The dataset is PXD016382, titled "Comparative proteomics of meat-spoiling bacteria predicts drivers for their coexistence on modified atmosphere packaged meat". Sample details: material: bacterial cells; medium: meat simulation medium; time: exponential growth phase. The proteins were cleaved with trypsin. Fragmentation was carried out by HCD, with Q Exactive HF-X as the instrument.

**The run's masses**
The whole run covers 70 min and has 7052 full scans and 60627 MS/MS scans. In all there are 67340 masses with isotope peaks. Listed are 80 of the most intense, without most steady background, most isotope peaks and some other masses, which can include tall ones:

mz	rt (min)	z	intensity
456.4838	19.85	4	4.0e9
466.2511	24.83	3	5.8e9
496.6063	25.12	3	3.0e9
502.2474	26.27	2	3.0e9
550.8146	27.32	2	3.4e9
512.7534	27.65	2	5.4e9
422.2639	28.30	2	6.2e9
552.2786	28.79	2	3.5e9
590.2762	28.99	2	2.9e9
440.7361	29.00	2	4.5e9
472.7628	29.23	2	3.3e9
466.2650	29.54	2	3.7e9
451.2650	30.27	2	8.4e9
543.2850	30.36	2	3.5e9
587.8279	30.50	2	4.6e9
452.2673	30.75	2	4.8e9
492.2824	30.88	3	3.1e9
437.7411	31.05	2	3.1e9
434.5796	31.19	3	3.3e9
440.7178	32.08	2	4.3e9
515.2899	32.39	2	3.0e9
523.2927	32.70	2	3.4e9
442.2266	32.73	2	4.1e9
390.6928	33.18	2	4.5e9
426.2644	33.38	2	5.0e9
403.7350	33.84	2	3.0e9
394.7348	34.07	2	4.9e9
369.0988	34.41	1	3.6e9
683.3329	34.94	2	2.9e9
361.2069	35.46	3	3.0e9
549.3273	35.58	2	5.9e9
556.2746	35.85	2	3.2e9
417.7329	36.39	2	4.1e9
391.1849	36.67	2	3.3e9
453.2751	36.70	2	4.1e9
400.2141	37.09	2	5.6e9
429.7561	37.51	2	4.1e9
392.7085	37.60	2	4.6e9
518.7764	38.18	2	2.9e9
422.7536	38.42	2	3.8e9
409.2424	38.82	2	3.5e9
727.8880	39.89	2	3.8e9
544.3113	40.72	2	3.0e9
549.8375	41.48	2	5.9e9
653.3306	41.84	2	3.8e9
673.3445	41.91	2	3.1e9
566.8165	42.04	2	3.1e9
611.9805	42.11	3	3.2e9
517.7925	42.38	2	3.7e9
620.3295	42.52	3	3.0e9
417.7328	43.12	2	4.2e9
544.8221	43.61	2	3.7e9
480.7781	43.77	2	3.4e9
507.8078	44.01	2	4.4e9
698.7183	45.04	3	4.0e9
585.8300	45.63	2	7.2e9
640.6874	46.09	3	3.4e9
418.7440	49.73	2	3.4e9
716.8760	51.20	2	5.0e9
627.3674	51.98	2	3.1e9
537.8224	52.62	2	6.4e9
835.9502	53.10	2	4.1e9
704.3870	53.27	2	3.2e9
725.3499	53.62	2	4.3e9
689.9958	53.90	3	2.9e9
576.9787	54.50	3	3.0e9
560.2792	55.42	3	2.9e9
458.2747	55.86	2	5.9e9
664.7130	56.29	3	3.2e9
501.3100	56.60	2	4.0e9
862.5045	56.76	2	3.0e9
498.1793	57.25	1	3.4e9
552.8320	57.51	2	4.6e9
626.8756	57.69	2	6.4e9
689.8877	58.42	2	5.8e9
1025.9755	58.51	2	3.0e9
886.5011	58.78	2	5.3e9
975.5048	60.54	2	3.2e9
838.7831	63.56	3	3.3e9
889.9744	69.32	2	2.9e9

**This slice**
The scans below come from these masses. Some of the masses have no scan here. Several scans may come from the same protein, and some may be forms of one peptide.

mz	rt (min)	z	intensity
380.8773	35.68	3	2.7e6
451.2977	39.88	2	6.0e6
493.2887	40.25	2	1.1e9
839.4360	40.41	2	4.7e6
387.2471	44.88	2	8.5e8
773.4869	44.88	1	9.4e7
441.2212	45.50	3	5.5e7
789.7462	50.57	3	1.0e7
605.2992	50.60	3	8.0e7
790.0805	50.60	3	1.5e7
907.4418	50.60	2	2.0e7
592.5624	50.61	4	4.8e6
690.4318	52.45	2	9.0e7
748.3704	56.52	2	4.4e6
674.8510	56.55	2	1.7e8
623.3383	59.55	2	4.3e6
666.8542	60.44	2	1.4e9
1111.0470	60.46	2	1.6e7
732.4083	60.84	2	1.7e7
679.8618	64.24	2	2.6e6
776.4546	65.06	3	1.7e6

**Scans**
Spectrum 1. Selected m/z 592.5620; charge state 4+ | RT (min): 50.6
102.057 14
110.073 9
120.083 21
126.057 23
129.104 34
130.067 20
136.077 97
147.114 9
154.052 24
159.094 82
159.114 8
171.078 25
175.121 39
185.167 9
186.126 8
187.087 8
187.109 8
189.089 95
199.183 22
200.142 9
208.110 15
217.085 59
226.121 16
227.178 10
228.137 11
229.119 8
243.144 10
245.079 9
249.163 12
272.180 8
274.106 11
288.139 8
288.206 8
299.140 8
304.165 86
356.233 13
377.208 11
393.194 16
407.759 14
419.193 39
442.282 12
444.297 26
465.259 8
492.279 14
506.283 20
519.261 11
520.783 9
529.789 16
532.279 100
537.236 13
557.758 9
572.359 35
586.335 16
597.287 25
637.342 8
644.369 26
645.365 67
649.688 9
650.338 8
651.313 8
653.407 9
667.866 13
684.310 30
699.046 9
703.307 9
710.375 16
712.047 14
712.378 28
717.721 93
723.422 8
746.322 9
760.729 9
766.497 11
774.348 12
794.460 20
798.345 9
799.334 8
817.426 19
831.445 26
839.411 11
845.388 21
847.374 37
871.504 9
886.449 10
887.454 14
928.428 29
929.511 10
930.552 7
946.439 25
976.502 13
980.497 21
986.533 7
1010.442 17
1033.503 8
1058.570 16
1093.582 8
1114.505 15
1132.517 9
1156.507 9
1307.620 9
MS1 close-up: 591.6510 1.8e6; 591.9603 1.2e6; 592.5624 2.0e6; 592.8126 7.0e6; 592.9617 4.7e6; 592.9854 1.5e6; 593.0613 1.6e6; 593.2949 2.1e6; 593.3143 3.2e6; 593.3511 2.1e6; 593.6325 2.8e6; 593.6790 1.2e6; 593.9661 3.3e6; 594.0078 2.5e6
Annotation:
m/z 175.121: y_1 +R
m/z 288.206: y_2 +I
m/z 444.297: y_4 +GV
m/z 572.359: y_5 +Q
m/z 407.759: y_7²⁺ +NK
m/z 929.511: y_8 +D
m/z 465.259: y_8²⁺
m/z 1058.570: y_9 +E
m/z 529.789: y_9²⁺
m/z 586.335: y_10²⁺ +I
m/z 667.866: y_11²⁺ +Y
m/z 649.688: y_16³⁺
m/z 717.721: y_18³⁺ +GF
m/z 760.729: y_19³⁺ +E
m/z 217.085: b_2 +SE
m/z 274.106: b_3 +G
m/z 1033.503: b_9
m/z 520.783: y_9-H2O²⁺
m/z 886.449: b_8-H2O
m/z 189.089: a_2
m/z 102.057: E immonium
m/z 120.083: F immonium
m/z 136.077: Y immonium
Top hit: SEGFIRDVEYIEDNKQGVIR [very high, 99%]
Protein: Small ribosomal subunit protein uS8 (rpsH, A0AB35G023)
Likely interfering peptide: VSDTHYAATWLLDER (3+, m/z 592.96): b_2 187.109, y_2 304.165, y_3 419.193, y_4 532.279, y_5 645.365, b_6 703.307, b_7 774.348, y_6 831.445, b_8 845.388, b_9 946.439, b_10 1132.517

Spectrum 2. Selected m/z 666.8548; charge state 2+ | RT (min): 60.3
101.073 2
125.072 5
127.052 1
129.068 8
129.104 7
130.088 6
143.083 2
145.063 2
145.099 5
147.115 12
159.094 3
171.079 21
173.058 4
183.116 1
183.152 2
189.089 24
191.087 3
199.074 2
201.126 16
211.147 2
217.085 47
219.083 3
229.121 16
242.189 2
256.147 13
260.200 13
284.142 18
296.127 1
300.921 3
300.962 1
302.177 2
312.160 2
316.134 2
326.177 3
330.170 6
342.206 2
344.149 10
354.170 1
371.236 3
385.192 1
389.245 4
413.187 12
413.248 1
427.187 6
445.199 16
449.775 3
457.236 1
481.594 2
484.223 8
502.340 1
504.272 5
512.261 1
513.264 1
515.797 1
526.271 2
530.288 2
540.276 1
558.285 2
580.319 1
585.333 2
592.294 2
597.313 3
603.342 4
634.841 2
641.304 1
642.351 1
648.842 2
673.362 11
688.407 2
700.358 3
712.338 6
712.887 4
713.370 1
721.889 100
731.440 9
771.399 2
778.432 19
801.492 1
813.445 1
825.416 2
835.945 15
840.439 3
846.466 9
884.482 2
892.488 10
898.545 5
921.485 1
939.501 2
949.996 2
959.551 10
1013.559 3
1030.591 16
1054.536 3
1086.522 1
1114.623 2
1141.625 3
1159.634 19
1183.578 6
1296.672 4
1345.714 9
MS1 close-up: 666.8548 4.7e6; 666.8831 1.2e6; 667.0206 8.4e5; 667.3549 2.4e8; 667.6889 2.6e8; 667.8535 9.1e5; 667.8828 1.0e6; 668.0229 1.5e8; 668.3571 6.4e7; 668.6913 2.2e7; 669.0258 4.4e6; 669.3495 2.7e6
Annotation:
m/z 502.340: y_4
m/z 688.407: y_6 +AD
m/z 801.492: y_7 +I
m/z 898.545: y_8 +P
m/z 449.775: y_8²⁺
m/z 1114.623: y_10 +TD
m/z 219.083: b_2 +SM
m/z 191.087: a_2
Top hit: SMTDPIADLLTR [high, 90%]
Protein: Small ribosomal subunit protein uS8 (rpsH, A0AB35G023)

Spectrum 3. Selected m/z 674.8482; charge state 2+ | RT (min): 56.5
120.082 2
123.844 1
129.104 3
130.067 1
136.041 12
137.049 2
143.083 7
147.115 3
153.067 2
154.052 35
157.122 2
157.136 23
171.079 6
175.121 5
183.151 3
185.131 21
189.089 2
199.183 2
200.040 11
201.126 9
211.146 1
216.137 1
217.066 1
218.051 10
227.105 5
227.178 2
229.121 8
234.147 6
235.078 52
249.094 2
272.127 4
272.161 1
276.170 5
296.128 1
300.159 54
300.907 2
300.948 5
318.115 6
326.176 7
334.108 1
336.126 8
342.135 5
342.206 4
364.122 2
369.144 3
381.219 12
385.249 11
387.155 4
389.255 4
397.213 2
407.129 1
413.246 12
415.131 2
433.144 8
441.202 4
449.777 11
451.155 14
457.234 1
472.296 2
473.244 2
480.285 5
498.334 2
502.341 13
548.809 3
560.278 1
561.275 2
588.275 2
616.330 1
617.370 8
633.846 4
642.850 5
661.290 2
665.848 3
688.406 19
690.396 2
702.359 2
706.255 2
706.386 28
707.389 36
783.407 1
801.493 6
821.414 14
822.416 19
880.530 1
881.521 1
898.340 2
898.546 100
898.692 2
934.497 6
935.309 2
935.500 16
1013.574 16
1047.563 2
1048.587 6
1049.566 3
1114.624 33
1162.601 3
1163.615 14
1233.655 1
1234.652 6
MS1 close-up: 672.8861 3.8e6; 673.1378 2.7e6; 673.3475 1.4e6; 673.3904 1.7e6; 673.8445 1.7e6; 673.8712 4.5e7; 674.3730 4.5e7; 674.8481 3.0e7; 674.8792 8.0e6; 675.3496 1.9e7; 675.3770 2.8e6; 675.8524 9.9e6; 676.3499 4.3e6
Compared with scan 2, the neutral mass is about 15.99 Da heavier. Shared peaks include scan 2's y_4, y_6, y_7, y_8, y_8²⁺ and y_10.
Annotation:
m/z 175.121: y_1 +R
m/z 276.170: y_2 +T
m/z 389.255: y_3 +L
m/z 502.341: y_4 +L
m/z 617.370: y_5 +D
m/z 688.406: y_6 +A
m/z 801.493: y_7 +I
m/z 898.546: y_8 +P
m/z 449.777: y_8²⁺
m/z 1013.574: y_9 +D
m/z 1114.624: y_10 +T
m/z 235.078: b_2 +SM[Oxidation]
m/z 336.126: b_3 +T
m/z 451.155: b_4 +D
m/z 661.290: b_6 +PI
m/z 880.530: y_8-H2O
m/z 881.521: y_8-NH3
m/z 548.809: y_10-H2O²⁺
m/z 171.079: b_2-CH4SO
m/z 217.066: b_2-H2O
m/z 272.127: b_3-CH4SO
m/z 318.115: b_3-H2O
m/z 387.155: b_4-CH4SO
m/z 433.144: b_4-H2O
m/z 642.850: precursor-CH4SO²⁺
m/z 665.848: precursor-H2O²⁺
m/z 300.159: int(IAD)
m/z 326.176: int(DPI)
m/z 342.206: int(DLL)
m/z 364.122: int(M[Oxidation]TD)
m/z 397.213: int(DPIA)
m/z 413.246: int(IADL)
Top hit: SM[Oxidation]TDPIADLLTR [very high, 99%]
Protein: Small ribosomal subunit protein uS8 (rpsH, A0AB35G023)

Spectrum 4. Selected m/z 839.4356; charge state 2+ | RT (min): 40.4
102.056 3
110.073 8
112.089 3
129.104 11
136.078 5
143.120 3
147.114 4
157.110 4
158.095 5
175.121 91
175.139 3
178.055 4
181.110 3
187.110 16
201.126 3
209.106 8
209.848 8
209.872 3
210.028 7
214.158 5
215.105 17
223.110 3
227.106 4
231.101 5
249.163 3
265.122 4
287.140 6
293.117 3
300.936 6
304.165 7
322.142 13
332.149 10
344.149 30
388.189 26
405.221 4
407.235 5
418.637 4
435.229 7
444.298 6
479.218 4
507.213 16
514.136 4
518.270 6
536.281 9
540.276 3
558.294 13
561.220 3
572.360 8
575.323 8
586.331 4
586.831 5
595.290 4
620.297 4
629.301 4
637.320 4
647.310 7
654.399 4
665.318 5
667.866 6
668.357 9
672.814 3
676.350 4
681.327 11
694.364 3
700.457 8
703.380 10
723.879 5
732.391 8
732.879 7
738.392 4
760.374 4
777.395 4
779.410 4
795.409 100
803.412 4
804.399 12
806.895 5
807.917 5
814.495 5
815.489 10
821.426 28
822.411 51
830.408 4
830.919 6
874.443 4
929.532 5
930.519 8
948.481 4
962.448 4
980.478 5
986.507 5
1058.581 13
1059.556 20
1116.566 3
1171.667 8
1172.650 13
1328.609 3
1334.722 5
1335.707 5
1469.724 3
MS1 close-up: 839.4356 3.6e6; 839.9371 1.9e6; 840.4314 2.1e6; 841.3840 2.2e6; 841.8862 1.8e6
Against scan 1, this peptide measures about 689.36 Da lighter. Shared peaks include scan 1's y_1, y_4, y_5, y_8, y_9, y_10²⁺ and y_11²⁺. Shifted by that mass: scan 1's b_9 to 344.149 (b_3 here).
Annotation:
m/z 175.121: y_1 +R
m/z 444.298: y_4 +GVI
m/z 572.360: y_5 +Q
m/z 700.457: y_6 +K
m/z 814.495: y_7 +N
m/z 929.532: y_8 +D
m/z 1058.581: y_9 +E
m/z 1171.667: y_10 +I
m/z 586.331: y_10²⁺
m/z 1334.722: y_11 +Y
m/z 667.866: y_11²⁺
m/z 732.391: y_12²⁺ +E
m/z 215.105: b_2 +DV
m/z 344.149: b_3 +E
m/z 507.213: b_4 +Y
m/z 620.297: b_5 +I
m/z 157.110: y_1-H2O
m/z 158.095: y_1-NH3
m/z 723.879: y_12-NH3²⁺
m/z 187.110: a_2
m/z 479.218: a_4
m/z 830.919: precursor-NH3²⁺
m/z 102.056: E immonium
m/z 112.089: R-NH3 immonium
m/z 136.078: Y immonium
m/z 586.831: y_10²⁺ iso1
Top hit: DVEYIEDNKQGVIR [very high, 99%]
Protein: Small ribosomal subunit protein uS8 (rpsH, A0AB35G023)

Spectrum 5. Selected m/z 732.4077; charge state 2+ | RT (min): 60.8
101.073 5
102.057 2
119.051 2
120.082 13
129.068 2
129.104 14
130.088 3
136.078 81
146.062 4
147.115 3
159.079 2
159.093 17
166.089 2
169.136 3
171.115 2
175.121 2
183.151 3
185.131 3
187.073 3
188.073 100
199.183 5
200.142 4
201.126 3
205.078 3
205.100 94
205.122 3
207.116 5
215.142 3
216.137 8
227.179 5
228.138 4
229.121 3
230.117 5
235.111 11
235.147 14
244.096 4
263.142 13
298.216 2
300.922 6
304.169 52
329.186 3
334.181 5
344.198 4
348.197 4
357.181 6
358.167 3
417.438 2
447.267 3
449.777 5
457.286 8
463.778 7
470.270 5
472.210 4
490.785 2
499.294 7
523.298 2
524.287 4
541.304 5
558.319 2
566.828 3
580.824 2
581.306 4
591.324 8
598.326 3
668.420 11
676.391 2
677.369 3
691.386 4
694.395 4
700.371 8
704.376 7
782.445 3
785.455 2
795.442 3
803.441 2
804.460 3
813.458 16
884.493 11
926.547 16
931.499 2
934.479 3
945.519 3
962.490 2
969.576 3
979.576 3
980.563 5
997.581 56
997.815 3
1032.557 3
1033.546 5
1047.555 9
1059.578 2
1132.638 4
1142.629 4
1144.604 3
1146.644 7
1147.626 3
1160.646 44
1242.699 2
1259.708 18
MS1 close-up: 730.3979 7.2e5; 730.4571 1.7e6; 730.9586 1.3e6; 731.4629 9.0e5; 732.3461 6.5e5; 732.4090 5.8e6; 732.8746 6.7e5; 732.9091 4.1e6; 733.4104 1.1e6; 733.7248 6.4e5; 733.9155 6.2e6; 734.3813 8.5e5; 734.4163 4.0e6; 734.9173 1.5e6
Annotation:
m/z 205.100: y_1 +W
m/z 304.169: y_2 +V
m/z 216.137: b_2 +SK
m/z 344.198: b_3 +Q
m/z 457.286: b_4 +I
m/z 700.371: b_7 +GGE
m/z 813.458: b_8 +I
m/z 926.547: b_9 +L
m/z 463.778: b_9²⁺
m/z 997.581: b_10 +A
m/z 499.294: b_10²⁺
m/z 1160.646: b_11 +Y
m/z 580.824: b_11²⁺
m/z 1259.708: b_12 +V
m/z 795.442: b_8-H2O
m/z 979.576: b_10-H2O
m/z 980.563: b_10-NH3
m/z 490.785: b_10-NH3²⁺
m/z 1142.629: b_11-H2O
m/z 1242.699: b_12-NH3
m/z 159.079: int(GE-CO)
m/z 171.115: int(IG)
m/z 185.131: int(LA)
m/z 187.073: int(GE)
m/z 199.183: int(IL-CO)
m/z 207.116: int(AY-CO)
m/z 227.179: int(IL)
m/z 228.138: int(IGG)
m/z 235.111: int(AY)
m/z 235.147: int(YV-CO)
m/z 244.096: int(GGE)
m/z 263.142: int(YV)
m/z 298.216: int(ILA)
m/z 334.181: int(AYV)
m/z 348.197: int(LAY)
m/z 357.181: int(IGGE)
m/z 447.267: int(LAYV)
m/z 101.073: Q immonium
m/z 102.057: E immonium
m/z 136.078: Y immonium
m/z 159.093: W immonium
Top hit: SKQIGGEILAYVW [very high, 99%]
Protein: Small ribosomal subunit protein uS8 (rpsH, A0AB35G023)

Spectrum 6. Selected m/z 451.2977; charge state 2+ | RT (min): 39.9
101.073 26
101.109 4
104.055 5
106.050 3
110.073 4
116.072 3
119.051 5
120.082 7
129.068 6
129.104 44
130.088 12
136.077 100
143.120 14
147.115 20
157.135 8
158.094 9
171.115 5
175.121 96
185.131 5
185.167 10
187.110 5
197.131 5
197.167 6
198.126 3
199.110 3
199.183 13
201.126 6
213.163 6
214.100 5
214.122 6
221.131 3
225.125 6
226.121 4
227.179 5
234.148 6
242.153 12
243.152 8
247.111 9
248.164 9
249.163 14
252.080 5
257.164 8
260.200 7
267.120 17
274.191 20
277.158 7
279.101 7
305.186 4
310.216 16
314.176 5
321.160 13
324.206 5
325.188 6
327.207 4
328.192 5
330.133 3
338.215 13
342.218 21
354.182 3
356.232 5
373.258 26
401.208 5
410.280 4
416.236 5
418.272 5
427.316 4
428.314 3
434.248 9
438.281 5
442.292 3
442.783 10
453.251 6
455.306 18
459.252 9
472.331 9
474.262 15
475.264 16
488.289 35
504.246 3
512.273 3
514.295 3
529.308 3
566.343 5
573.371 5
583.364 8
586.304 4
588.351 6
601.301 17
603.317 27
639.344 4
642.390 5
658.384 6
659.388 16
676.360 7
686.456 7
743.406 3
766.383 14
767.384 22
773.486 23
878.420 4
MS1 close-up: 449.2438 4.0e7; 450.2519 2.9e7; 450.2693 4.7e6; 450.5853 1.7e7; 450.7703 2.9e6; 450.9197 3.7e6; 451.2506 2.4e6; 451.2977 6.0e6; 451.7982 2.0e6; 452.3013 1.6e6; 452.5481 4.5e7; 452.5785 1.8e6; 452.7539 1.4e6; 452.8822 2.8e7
Annotation:
m/z 147.115: y_1 +K
m/z 260.200: y_2 +L
m/z 573.371: y_5 +AEI
m/z 686.456: y_6 +I
m/z 773.486: y_7 +S
m/z 529.308: b_5
m/z 642.390: b_6 +I
m/z 129.104: y_1-H2O
m/z 130.088: y_1-NH3
m/z 243.152: y_4-NH3²⁺
m/z 198.126: b_2-H2O
m/z 199.110: b_2-NH3
m/z 512.273: b_5-NH3
m/z 101.109: a_1
m/z 442.292: precursor-H2O²⁺
m/z 442.783: precursor-NH3²⁺
Top hit: KSIAEILK [high, 90%]
Protein: Small ribosomal subunit protein uS8 (rpsH, A0AB35G023)
Likely interfering peptide: KNVLQYDDVVR (3+, m/z 450.25): y_1 175.121, y_2 274.191, b_3 342.218, y_3 373.258, b_4 455.306, y_4 488.289, b_5 583.364, y_5 603.317, y_6 766.383

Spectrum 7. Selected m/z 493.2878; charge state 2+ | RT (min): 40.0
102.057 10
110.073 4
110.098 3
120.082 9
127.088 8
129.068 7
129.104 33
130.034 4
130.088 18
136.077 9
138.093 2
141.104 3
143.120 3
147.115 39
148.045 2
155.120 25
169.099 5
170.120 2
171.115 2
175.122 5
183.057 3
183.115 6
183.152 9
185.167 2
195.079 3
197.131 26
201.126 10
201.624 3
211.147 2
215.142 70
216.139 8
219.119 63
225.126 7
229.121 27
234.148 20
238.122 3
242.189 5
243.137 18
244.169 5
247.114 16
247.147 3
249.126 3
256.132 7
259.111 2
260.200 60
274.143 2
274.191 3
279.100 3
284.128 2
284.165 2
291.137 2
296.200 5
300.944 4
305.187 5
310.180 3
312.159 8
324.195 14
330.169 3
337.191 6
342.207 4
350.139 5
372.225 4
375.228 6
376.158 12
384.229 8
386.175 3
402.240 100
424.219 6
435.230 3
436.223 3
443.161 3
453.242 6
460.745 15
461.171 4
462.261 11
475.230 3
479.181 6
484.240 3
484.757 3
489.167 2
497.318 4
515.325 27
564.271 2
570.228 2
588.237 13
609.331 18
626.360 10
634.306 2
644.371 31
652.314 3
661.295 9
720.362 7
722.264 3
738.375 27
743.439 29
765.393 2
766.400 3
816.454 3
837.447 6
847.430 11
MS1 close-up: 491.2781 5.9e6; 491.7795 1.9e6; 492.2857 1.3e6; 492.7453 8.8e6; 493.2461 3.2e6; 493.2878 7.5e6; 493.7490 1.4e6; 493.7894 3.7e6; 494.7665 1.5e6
Annotation:
m/z 147.115: y_1 +K
m/z 234.148: y_2 +S
m/z 305.187: y_3 +A
m/z 402.240: y_4 +P
m/z 201.624: y_4²⁺
m/z 515.325: y_5 +I
m/z 644.371: y_6 +E
m/z 743.439: y_7 +V
m/z 372.225: y_7²⁺
m/z 243.137: b_2 +EI
m/z 342.207: b_3 +V
m/z 129.104: y_1-H2O
m/z 130.088: y_1-NH3
m/z 216.139: y_2-H2O
m/z 384.229: y_4-H2O
m/z 497.318: y_5-H2O
m/z 626.360: y_6-H2O
m/z 225.126: b_2-H2O
m/z 324.195: b_3-H2O
m/z 453.242: b_4-H2O
m/z 102.057: a_1
m/z 215.142: a_2
m/z 141.104: int(PA-CO)
m/z 169.099: int(PA)
m/z 183.152: int(IP-CO)
m/z 201.126: int(VE-CO)
m/z 211.147: int(IP)
m/z 229.121: int(VE)
m/z 238.122: int(PAS-H2O)
m/z 256.132: int(PAS)
Top hit: EIVEIPASK [very high, 99%]
Protein: Small ribosomal subunit protein uS8 (rpsH, A0AB35G023)
Likely interfering peptide: M[Oxidation]VEFSDIK (2+, m/z 492.74): b_2 247.114, y_2 260.200, y_3 375.228, b_3 376.158, y_4 462.261, y_5 609.331, y_6 738.375, y_7 837.447

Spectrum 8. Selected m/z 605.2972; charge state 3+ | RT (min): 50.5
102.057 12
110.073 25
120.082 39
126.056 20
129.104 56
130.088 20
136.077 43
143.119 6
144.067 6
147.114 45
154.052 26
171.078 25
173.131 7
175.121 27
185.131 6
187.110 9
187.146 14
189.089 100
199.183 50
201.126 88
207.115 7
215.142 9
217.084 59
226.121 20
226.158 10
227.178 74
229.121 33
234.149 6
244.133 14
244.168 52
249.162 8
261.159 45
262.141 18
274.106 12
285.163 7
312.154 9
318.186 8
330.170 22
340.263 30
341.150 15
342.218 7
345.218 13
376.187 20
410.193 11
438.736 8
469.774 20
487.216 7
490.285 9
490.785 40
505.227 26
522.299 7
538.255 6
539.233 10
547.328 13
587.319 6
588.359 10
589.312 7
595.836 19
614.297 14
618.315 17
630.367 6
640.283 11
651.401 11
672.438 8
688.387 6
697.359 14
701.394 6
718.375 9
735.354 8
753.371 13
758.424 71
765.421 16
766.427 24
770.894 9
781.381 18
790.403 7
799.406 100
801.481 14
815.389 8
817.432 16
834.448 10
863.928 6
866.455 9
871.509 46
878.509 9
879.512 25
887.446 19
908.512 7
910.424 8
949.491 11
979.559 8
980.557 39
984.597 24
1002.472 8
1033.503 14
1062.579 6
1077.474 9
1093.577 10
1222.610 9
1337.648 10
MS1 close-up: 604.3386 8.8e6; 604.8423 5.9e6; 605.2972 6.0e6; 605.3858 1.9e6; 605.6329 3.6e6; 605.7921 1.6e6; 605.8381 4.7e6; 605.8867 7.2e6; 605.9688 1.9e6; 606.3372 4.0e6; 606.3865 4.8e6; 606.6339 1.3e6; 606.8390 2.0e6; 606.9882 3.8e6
Compared with scan 1, the neutral mass is about 553.35 Da lighter. Recurring here: that scan's b_2, b_3 and b_9. Moved by the same mass: scan 1's y_9 to 505.227 (y_4 here).
Annotation:
m/z 147.114: y_1 +K
m/z 261.159: y_2 +N
m/z 376.187: y_3 +D
m/z 505.227: y_4 +E
m/z 618.315: y_5 +I
m/z 781.381: y_6 +Y
m/z 910.424: y_7 +E
m/z 697.359: y_11²⁺
m/z 770.894: y_12²⁺ +F
m/z 799.406: y_13²⁺ +G
m/z 863.928: y_14²⁺ +E
m/z 217.084: b_2 +SE
m/z 274.106: b_3 +G
m/z 1033.503: b_9
m/z 129.104: y_1-H2O
m/z 130.088: y_1-NH3
m/z 244.133: y_2-NH3
m/z 487.216: y_4-H2O
m/z 790.403: y_13-H2O²⁺
m/z 189.089: a_2
m/z 318.186: int(GFI)
m/z 102.057: E immonium
m/z 120.082: F immonium
m/z 136.077: Y immonium
Top hit: SEGFIRDVEYIEDNK [very high, 99%]
Protein: Small ribosomal subunit protein uS8 (rpsH, A0AB35G023)
Likely interfering peptide: DLTIDKFIDK (2+, m/z 604.34): b_2 229.121, y_2 262.141, b_3 330.170, y_4 522.299, y_6 765.421, y_7 878.509, y_8 979.559

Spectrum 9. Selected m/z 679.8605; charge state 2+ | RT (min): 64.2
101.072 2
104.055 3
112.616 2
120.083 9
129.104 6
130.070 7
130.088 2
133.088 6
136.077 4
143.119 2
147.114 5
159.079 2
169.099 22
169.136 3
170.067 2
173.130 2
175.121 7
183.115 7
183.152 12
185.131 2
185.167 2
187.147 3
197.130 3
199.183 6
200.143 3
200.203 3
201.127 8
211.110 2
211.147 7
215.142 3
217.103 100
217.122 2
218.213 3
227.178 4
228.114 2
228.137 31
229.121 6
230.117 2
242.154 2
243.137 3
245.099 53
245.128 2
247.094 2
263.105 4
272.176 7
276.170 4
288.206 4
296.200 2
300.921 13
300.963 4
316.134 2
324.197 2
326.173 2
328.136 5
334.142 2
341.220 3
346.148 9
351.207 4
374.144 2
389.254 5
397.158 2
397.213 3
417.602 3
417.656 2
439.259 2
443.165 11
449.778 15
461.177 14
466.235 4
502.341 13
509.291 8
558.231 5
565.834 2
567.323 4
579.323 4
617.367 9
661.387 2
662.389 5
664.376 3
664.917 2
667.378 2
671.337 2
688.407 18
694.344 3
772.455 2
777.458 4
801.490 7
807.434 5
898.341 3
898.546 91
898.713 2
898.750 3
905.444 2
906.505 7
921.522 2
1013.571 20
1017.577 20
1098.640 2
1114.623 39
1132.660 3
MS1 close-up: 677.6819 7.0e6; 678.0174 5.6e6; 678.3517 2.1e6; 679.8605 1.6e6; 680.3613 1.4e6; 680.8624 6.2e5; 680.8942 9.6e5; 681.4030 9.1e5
Compared with scan 2, this peptide measures about 26.01 Da heavier. Recurring here: that scan's y_4, y_6, y_7, y_8, y_8²⁺ and y_10. Moved by the same mass: scan 2's b_2 to 245.099.
Annotation:
m/z 175.121: y_1 +R
m/z 276.170: y_2 +T
m/z 389.254: y_3 +L
m/z 502.341: y_4 +L
m/z 617.367: y_5 +D
m/z 688.407: y_6 +A
m/z 801.490: y_7 +I
m/z 898.546: y_8 +P
m/z 449.778: y_8²⁺
m/z 1013.571: y_9 +D
m/z 1114.623: y_10 +T
m/z 245.099: b_2 +[Delta:H(2)C(2)]-SM
m/z 346.148: b_3 +T
m/z 461.177: b_4 +D
m/z 558.231: b_5 +P
m/z 328.136: b_3-H2O
m/z 443.165: b_4-H2O
m/z 217.103: a_2
m/z 183.152: int(PI-CO)
m/z 185.131: int(IA)
m/z 187.147: int(LT-CO)
m/z 197.130: int(LT-H2O)
m/z 199.183: int(LL-CO)
m/z 201.127: int(DL-CO)
m/z 211.147: int(PI)
m/z 215.142: int(LT)
m/z 227.178: int(LL)
m/z 229.121: int(DL)
m/z 326.173: int(DPI)
m/z 397.213: int(DPIA)
m/z 104.055: M immonium
Top hit: [Delta:H(2)C(2)]-SMTDPIADLLTR [moderate, 75%]
Protein: Small ribosomal subunit protein uS8 (rpsH, A0AB35G023), if the peptide is right

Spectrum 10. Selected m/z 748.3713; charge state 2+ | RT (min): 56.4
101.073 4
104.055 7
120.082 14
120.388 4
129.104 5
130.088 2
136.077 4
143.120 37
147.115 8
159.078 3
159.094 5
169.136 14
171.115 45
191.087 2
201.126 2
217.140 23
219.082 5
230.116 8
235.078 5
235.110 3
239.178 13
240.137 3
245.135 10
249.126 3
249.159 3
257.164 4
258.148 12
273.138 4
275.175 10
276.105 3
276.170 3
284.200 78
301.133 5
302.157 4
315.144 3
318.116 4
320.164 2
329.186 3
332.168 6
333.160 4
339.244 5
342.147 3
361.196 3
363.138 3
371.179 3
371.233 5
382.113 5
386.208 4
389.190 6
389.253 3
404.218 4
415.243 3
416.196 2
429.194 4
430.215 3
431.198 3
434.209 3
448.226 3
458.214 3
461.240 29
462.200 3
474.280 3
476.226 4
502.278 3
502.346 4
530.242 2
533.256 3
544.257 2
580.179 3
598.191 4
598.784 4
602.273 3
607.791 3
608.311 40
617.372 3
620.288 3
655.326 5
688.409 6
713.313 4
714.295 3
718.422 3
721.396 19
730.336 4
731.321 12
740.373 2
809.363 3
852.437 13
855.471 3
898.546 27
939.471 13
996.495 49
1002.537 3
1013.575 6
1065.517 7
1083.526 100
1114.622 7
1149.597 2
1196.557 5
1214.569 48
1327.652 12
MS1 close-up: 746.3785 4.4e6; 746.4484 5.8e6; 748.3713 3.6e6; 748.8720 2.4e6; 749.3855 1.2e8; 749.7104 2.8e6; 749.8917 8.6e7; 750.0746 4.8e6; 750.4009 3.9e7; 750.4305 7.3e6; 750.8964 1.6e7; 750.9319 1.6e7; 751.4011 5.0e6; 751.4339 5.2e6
Relative to scan 3, this peptide measures about 147.05 Da heavier. Shared peaks include that scan's y_2, y_3, y_4, y_5, y_6, y_8, y_9 and y_10. Shifted by that mass: scan 3's b_2 to 382.113 (b_3 here), b_4 to 598.191 (b_5 here).
Annotation:
m/z 276.170: y_2 +TR
m/z 389.253: y_3 +L
m/z 502.346: y_4 +L
m/z 617.372: y_5 +D
m/z 688.409: y_6 +A
m/z 898.546: y_8 +PI
m/z 1013.575: y_9 +D
m/z 1114.622: y_10 +T
m/z 235.078: b_2 +M[Oxidation]S
m/z 382.113: b_3 +M[Oxidation]
m/z 598.191: b_5 +TD
m/z 318.116: b_3-CH4SO
m/z 580.179: b_5-H2O
m/z 104.055: M immonium
Top hit: M[Oxidation]SM[Oxidation]TDPIADLLTR [high, 90%]
Protein: Small ribosomal subunit protein uS8 (rpsH, A0AB35G023)

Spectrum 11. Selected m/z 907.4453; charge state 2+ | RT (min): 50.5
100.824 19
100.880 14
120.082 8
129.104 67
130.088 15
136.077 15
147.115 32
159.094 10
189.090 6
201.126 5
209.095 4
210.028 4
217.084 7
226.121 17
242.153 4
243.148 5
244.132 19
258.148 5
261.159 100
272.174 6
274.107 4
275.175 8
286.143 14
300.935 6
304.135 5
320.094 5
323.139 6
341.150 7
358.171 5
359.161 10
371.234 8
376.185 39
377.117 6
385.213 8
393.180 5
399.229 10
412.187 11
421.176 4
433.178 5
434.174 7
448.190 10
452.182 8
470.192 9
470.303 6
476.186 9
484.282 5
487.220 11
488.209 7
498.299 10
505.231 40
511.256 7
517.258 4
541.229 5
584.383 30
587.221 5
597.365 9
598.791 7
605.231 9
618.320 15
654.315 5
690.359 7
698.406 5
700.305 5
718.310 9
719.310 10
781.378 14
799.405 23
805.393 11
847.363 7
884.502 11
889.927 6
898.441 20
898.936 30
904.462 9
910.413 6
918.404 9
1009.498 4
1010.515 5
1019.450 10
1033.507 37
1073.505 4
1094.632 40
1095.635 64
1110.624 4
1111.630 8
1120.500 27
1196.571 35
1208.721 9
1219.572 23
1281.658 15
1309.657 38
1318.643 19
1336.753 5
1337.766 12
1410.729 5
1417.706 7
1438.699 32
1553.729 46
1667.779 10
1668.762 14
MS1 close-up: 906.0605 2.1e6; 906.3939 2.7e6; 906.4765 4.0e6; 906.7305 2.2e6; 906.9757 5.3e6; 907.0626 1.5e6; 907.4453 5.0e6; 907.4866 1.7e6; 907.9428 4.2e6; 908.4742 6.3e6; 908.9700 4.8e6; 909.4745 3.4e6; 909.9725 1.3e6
Same neutral mass as scan 8, at another charge and at about the same time. The peaks in common include that scan's b_9, y_1, y_2, y_3, y_4, y_5, y_6 and y_13²⁺.
Annotation:
m/z 147.115: y_1 +K
m/z 261.159: y_2 +N
m/z 376.185: y_3 +D
m/z 505.231: y_4 +E
m/z 618.320: y_5 +I
m/z 781.378: y_6 +Y
m/z 1009.498: y_8 +VE
m/z 799.405: y_13²⁺
m/z 217.084: b_2 +SE
m/z 274.107: b_3 +G
m/z 421.176: b_4 +F
m/z 690.359: b_6 +IR
m/z 805.393: b_7 +D
m/z 904.462: b_8 +V
m/z 1033.507: b_9 +E
m/z 517.258: b_9²⁺
m/z 1196.571: b_10 +Y
m/z 598.791: b_10²⁺
m/z 1309.657: b_11 +I
m/z 1438.699: b_12 +E
m/z 1553.729: b_13 +D
m/z 1667.779: b_14 +N
m/z 129.104: y_1-H2O
m/z 130.088: y_1-NH3
m/z 243.148: y_2-H2O
m/z 244.132: y_2-NH3
m/z 359.161: y_3-NH3
m/z 487.220: y_4-H2O
m/z 488.209: y_4-NH3
m/z 189.090: a_2
m/z 393.180: a_4
m/z 1281.658: a_11
m/z 898.441: precursor-H2O²⁺
m/z 898.936: precursor-NH3²⁺
m/z 120.082: F immonium
m/z 136.077: Y immonium
Top hit: SEGFIRDVEYIEDNK [very high, 99%]
Protein: Small ribosomal subunit protein uS8 (rpsH, A0AB35G023)
Likely interfering peptide: GDM[Oxidation]GVEIPAENVPLVQK (2+, m/z 906.47): y_2 275.175, b_3 320.094, b_4 377.117, b_5 476.186, y_5 584.383, b_6 605.231, y_10 1094.632, y_12 1336.753

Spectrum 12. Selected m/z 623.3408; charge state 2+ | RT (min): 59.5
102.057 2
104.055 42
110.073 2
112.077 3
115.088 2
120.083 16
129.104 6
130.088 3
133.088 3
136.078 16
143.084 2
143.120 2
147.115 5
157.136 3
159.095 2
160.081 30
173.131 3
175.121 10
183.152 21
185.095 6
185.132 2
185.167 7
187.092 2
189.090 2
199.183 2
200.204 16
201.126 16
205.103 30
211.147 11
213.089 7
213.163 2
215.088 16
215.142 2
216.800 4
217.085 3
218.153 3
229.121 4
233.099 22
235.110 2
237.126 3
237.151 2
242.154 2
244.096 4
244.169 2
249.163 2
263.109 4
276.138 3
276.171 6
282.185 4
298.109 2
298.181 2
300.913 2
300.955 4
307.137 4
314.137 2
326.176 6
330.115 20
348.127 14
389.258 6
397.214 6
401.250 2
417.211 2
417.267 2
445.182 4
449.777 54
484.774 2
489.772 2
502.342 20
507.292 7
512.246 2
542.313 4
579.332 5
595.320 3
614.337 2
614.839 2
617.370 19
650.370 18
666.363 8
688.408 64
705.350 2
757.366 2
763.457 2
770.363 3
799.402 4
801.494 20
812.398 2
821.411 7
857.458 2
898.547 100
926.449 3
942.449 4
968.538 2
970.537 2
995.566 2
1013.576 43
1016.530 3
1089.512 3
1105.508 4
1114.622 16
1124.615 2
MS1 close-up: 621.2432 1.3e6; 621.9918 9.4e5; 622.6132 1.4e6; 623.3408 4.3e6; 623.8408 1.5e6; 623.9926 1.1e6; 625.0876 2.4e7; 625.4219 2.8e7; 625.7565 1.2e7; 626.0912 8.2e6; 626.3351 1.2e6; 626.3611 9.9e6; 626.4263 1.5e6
Against scan 2, this peptide measures about 87.03 Da lighter. Shared peaks include scan 2's y_4, y_6, y_7, y_8, y_8²⁺ and y_10.
Annotation:
m/z 175.121: y_1 +R
m/z 276.171: y_2 +T
m/z 389.258: y_3 +L
m/z 502.342: y_4 +L
m/z 617.370: y_5 +D
m/z 688.408: y_6 +A
m/z 801.494: y_7 +I
m/z 401.250: y_7²⁺
m/z 898.547: y_8 +P
m/z 449.777: y_8²⁺
m/z 1013.576: y_9 +D
m/z 507.292: y_9²⁺
m/z 1114.622: y_10 +T
m/z 233.099: b_2 +MT
m/z 348.127: b_3 +D
m/z 445.182: b_4 +P
m/z 995.566: y_9-H2O
m/z 215.088: b_2-H2O
m/z 330.115: b_3-H2O
m/z 205.103: a_2
m/z 614.337: precursor-H2O²⁺
m/z 157.136: int(IA-CO)
m/z 183.152: int(PI-CO)
m/z 185.095: int(DP-CO)
m/z 185.132: int(IA)
m/z 189.090: int(TD-CO)
m/z 201.126: int(DL-CO)
m/z 211.147: int(PI)
m/z 213.089: int(DP)
m/z 215.142: int(LT)
m/z 217.085: int(TD)
m/z 229.121: int(DL)
m/z 282.185: int(PIA)
m/z 314.137: int(TDP)
m/z 326.176: int(DPI)
m/z 397.214: int(DPIA)
m/z 104.055: M immonium
m/z 614.839: precursor-H2O²⁺ iso1
Top hit: MTDPIADLLTR [very high, 99%]
Protein: Small ribosomal subunit protein uS8 (rpsH, A0AB35G023)

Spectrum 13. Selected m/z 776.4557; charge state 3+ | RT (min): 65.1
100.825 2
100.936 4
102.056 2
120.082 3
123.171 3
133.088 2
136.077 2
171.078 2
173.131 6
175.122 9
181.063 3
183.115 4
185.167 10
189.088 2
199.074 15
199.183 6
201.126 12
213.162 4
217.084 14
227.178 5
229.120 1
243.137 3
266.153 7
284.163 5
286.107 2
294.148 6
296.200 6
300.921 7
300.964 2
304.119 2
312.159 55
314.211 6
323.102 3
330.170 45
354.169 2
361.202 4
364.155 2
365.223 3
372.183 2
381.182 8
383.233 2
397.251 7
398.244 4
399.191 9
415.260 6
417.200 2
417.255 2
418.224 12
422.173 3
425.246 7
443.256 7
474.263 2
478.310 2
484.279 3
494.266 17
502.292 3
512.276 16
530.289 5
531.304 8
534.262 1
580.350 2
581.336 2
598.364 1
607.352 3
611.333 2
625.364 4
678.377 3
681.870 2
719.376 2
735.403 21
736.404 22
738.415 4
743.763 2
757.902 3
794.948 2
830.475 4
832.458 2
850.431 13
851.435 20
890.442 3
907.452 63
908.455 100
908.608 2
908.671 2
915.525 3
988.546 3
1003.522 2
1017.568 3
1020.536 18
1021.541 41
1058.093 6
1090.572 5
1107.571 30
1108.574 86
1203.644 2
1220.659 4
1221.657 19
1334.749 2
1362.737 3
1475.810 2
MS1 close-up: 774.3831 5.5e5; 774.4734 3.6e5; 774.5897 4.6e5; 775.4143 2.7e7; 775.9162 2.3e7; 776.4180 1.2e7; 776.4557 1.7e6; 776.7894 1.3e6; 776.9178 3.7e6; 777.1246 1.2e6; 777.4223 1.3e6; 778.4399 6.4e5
Annotation:
m/z 175.122: y_1 +R
m/z 719.376: y_6
m/z 832.458: y_7 +I
m/z 988.546: y_9 +GV
m/z 1362.737: y_13
m/z 681.870: y_13²⁺
m/z 1475.810: y_14 +I
m/z 738.415: y_14²⁺
m/z 794.948: y_15²⁺ +I
m/z 830.475: y_16²⁺ +A
m/z 915.525: y_18²⁺ +GI
m/z 1058.093: y_21²⁺ +N[Deamidated]GL
m/z 213.162: b_2 +VL
m/z 185.167: a_2
m/z 102.056: E immonium
Top hit: VLN[Deamidated]GLGIAIISTSVGVITDKEAR [moderate, 70%]
Protein: Small ribosomal subunit protein uS8 (rpsH, A0AB35G023), if the peptide is right

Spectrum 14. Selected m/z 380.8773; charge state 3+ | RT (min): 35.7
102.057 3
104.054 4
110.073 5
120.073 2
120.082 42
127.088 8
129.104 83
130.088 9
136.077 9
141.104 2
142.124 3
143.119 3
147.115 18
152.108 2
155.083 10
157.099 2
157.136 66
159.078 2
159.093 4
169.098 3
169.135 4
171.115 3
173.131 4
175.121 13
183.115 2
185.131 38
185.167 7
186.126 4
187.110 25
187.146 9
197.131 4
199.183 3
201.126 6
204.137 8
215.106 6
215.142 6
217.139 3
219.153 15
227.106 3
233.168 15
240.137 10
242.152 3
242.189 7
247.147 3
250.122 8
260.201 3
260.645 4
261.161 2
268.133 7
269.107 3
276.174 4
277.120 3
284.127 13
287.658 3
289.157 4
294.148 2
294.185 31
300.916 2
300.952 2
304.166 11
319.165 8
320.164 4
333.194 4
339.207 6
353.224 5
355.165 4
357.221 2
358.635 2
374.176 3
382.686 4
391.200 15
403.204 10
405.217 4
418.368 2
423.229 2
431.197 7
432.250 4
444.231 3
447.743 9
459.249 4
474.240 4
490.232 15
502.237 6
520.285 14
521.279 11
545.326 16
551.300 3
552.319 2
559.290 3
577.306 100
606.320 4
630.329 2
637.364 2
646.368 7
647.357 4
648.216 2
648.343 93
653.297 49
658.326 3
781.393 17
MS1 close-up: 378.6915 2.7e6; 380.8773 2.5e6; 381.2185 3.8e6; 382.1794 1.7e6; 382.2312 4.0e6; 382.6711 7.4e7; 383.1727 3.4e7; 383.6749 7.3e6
Annotation:
m/z 175.121: y_1 +R
m/z 304.166: y_2 +E
m/z 490.232: y_4 +GE
m/z 653.297: y_5 +Y
m/z 781.393: y_6 +K
m/z 391.200: y_6²⁺
m/z 447.743: y_7²⁺ +L
m/z 521.279: y_8²⁺ +F
m/z 247.147: b_2 +VF
m/z 382.686: y_6-NH3²⁺
m/z 219.153: a_2
m/z 102.057: E immonium
m/z 120.082: F immonium
m/z 136.077: Y immonium
Top hit: VFLKYGEER [very high, 99%]
Protein: Small ribosomal subunit protein uS8 (rpsH, A0AB35G023)
Likely interfering peptide: LAGPEFK (2+, m/z 381.22): y_1 147.115, b_2 185.131, b_3 242.152, y_2 294.185, b_4 339.207, y_3 423.229, y_4 520.285, y_5 577.306, y_6 648.343

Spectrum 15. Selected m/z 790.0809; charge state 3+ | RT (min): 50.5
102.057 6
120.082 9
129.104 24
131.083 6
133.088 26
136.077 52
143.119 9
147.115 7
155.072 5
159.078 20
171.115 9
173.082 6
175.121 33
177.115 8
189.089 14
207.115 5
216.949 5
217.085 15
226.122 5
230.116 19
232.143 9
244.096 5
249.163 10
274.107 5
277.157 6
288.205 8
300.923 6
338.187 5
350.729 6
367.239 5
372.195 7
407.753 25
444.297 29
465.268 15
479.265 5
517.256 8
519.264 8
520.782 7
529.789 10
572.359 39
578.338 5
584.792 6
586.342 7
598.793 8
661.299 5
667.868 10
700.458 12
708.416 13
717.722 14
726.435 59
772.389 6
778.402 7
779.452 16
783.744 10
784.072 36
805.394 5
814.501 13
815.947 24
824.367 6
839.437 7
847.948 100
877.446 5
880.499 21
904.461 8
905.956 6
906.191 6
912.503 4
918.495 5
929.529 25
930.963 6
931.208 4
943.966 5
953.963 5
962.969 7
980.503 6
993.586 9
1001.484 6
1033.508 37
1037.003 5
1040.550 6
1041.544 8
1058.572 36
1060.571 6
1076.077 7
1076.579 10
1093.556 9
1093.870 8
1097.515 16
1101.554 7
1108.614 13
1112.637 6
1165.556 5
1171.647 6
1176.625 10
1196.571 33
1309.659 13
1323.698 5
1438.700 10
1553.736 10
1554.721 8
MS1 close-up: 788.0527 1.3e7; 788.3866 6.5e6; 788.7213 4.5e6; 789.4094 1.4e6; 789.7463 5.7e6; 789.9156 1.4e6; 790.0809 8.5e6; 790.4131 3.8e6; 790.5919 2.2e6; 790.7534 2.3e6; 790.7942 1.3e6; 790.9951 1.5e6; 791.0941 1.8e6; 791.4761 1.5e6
Annotation:
m/z 175.121: y_1 +R
m/z 288.205: y_2 +I
m/z 444.297: y_4 +GV
m/z 572.359: y_5 +Q
m/z 700.458: y_6 +K
m/z 350.729: y_6²⁺
m/z 814.501: y_7 +N
m/z 407.753: y_7²⁺
m/z 929.529: y_8 +D
m/z 465.268: y_8²⁺
m/z 1058.572: y_9 +E
m/z 529.789: y_9²⁺
m/z 1171.647: y_10 +I
m/z 667.868: y_11²⁺ +Y
m/z 839.437: y_14²⁺ +DVE
m/z 1076.077: y_18²⁺
m/z 717.722: y_18³⁺
m/z 217.085: b_2 +SE
m/z 274.107: b_3 +G
m/z 805.394: b_7
m/z 904.461: b_8 +V
m/z 1033.508: b_9 +E
m/z 517.256: b_9²⁺
m/z 1196.571: b_10 +Y
m/z 598.793: b_10²⁺
m/z 1309.659: b_11 +I
m/z 1438.700: b_12 +E
m/z 1553.736: b_13 +D
m/z 912.503: y_8-NH3
m/z 1040.550: y_9-H2O
m/z 1041.544: y_9-NH3
m/z 520.782: y_9-H2O²⁺
m/z 953.963: b_16-NH3²⁺
m/z 189.089: a_2
m/z 783.744: precursor-H2O³⁺
m/z 784.072: precursor-NH3³⁺
m/z 249.163: int(YI-CO)
m/z 277.157: int(YI)
m/z 102.057: E immonium
m/z 120.082: F immonium
m/z 136.077: Y immonium
m/z 1076.579: y_18²⁺ iso1
Top hit: SEGFIRDVEYIEDNKQGVIR isolated at M+1 [very high, 99%]
Protein: Small ribosomal subunit protein uS8 (rpsH, A0AB35G023)

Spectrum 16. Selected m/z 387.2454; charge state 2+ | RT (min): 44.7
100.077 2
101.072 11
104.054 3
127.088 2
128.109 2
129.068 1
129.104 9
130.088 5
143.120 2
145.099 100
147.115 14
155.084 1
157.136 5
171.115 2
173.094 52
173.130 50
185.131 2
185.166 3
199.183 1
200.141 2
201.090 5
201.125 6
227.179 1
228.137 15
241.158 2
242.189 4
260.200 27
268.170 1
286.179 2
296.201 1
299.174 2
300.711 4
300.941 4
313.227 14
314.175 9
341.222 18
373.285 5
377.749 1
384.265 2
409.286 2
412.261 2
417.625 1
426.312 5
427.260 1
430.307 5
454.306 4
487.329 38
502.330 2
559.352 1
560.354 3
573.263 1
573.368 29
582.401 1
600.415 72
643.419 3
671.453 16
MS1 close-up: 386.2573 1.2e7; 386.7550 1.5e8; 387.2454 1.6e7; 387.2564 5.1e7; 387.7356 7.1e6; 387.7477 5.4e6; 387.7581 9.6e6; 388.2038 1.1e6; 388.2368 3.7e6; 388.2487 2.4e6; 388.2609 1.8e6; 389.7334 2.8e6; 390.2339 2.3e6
Compared with scan 6, the neutral mass is about 128.10 Da lighter. Recurring here: that scan's y_1, y_2 and y_5.
Annotation:
m/z 147.115: y_1 +K
m/z 260.200: y_2 +L
m/z 373.285: y_3 +I
m/z 502.330: y_4 +E
m/z 573.368: y_5 +A
m/z 201.125: b_2 +SI
m/z 129.104: y_1-H2O
m/z 130.088: y_1-NH3
m/z 242.189: y_2-H2O
m/z 173.130: a_2
m/z 314.175: int(IAE)
m/z 427.260: int(IAEI)
Top hit: SIAEILK [high, 90%]
Protein: Small ribosomal subunit protein uS8 (rpsH, A0AB35G023)

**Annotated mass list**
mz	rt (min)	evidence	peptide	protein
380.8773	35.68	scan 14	VFLKYGEER	rpsH
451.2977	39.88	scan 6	KSIAEILK	rpsH
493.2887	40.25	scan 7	EIVEIPASK	rpsH
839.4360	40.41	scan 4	DVEYIEDNKQGVIR	rpsH
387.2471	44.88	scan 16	SIAEILK	rpsH
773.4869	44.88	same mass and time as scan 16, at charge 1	SIAEILK	rpsH
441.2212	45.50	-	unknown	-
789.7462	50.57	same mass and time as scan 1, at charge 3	SEGFIRDVEYIEDNKQGVIR	rpsH
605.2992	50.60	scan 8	SEGFIRDVEYIEDNK	rpsH
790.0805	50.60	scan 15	SEGFIRDVEYIEDNKQGVIR isolated at M+1	rpsH
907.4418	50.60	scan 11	SEGFIRDVEYIEDNK	rpsH
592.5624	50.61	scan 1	SEGFIRDVEYIEDNKQGVIR	rpsH
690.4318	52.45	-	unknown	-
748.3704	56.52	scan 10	M[Oxidation]SM[Oxidation]TDPIADLLTR	rpsH
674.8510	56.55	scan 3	SM[Oxidation]TDPIADLLTR	rpsH
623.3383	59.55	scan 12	MTDPIADLLTR	rpsH
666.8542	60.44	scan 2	SMTDPIADLLTR	rpsH
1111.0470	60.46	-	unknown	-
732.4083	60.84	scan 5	SKQIGGEILAYVW	rpsH
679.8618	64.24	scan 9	[Delta:H(2)C(2)]-SMTDPIADLLTR (uncertain)	rpsH, if the peptide is right
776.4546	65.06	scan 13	VLN[Deamidated]GLGIAIISTSVGVITDKEAR (uncertain)	rpsH, if the peptide is right

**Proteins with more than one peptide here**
- Scans 1, 2, 3, 4, 5, 6, 7, 8, 10, 11, 12, 14, 15 and 16: 11 peptides of Small ribosomal subunit protein uS8 (rpsH, A0AB35G023). These scans cover residues 1-13, 23-31, 34-70 and 120-132 of its 132 residues. Scans 9 and 13 may belong here too.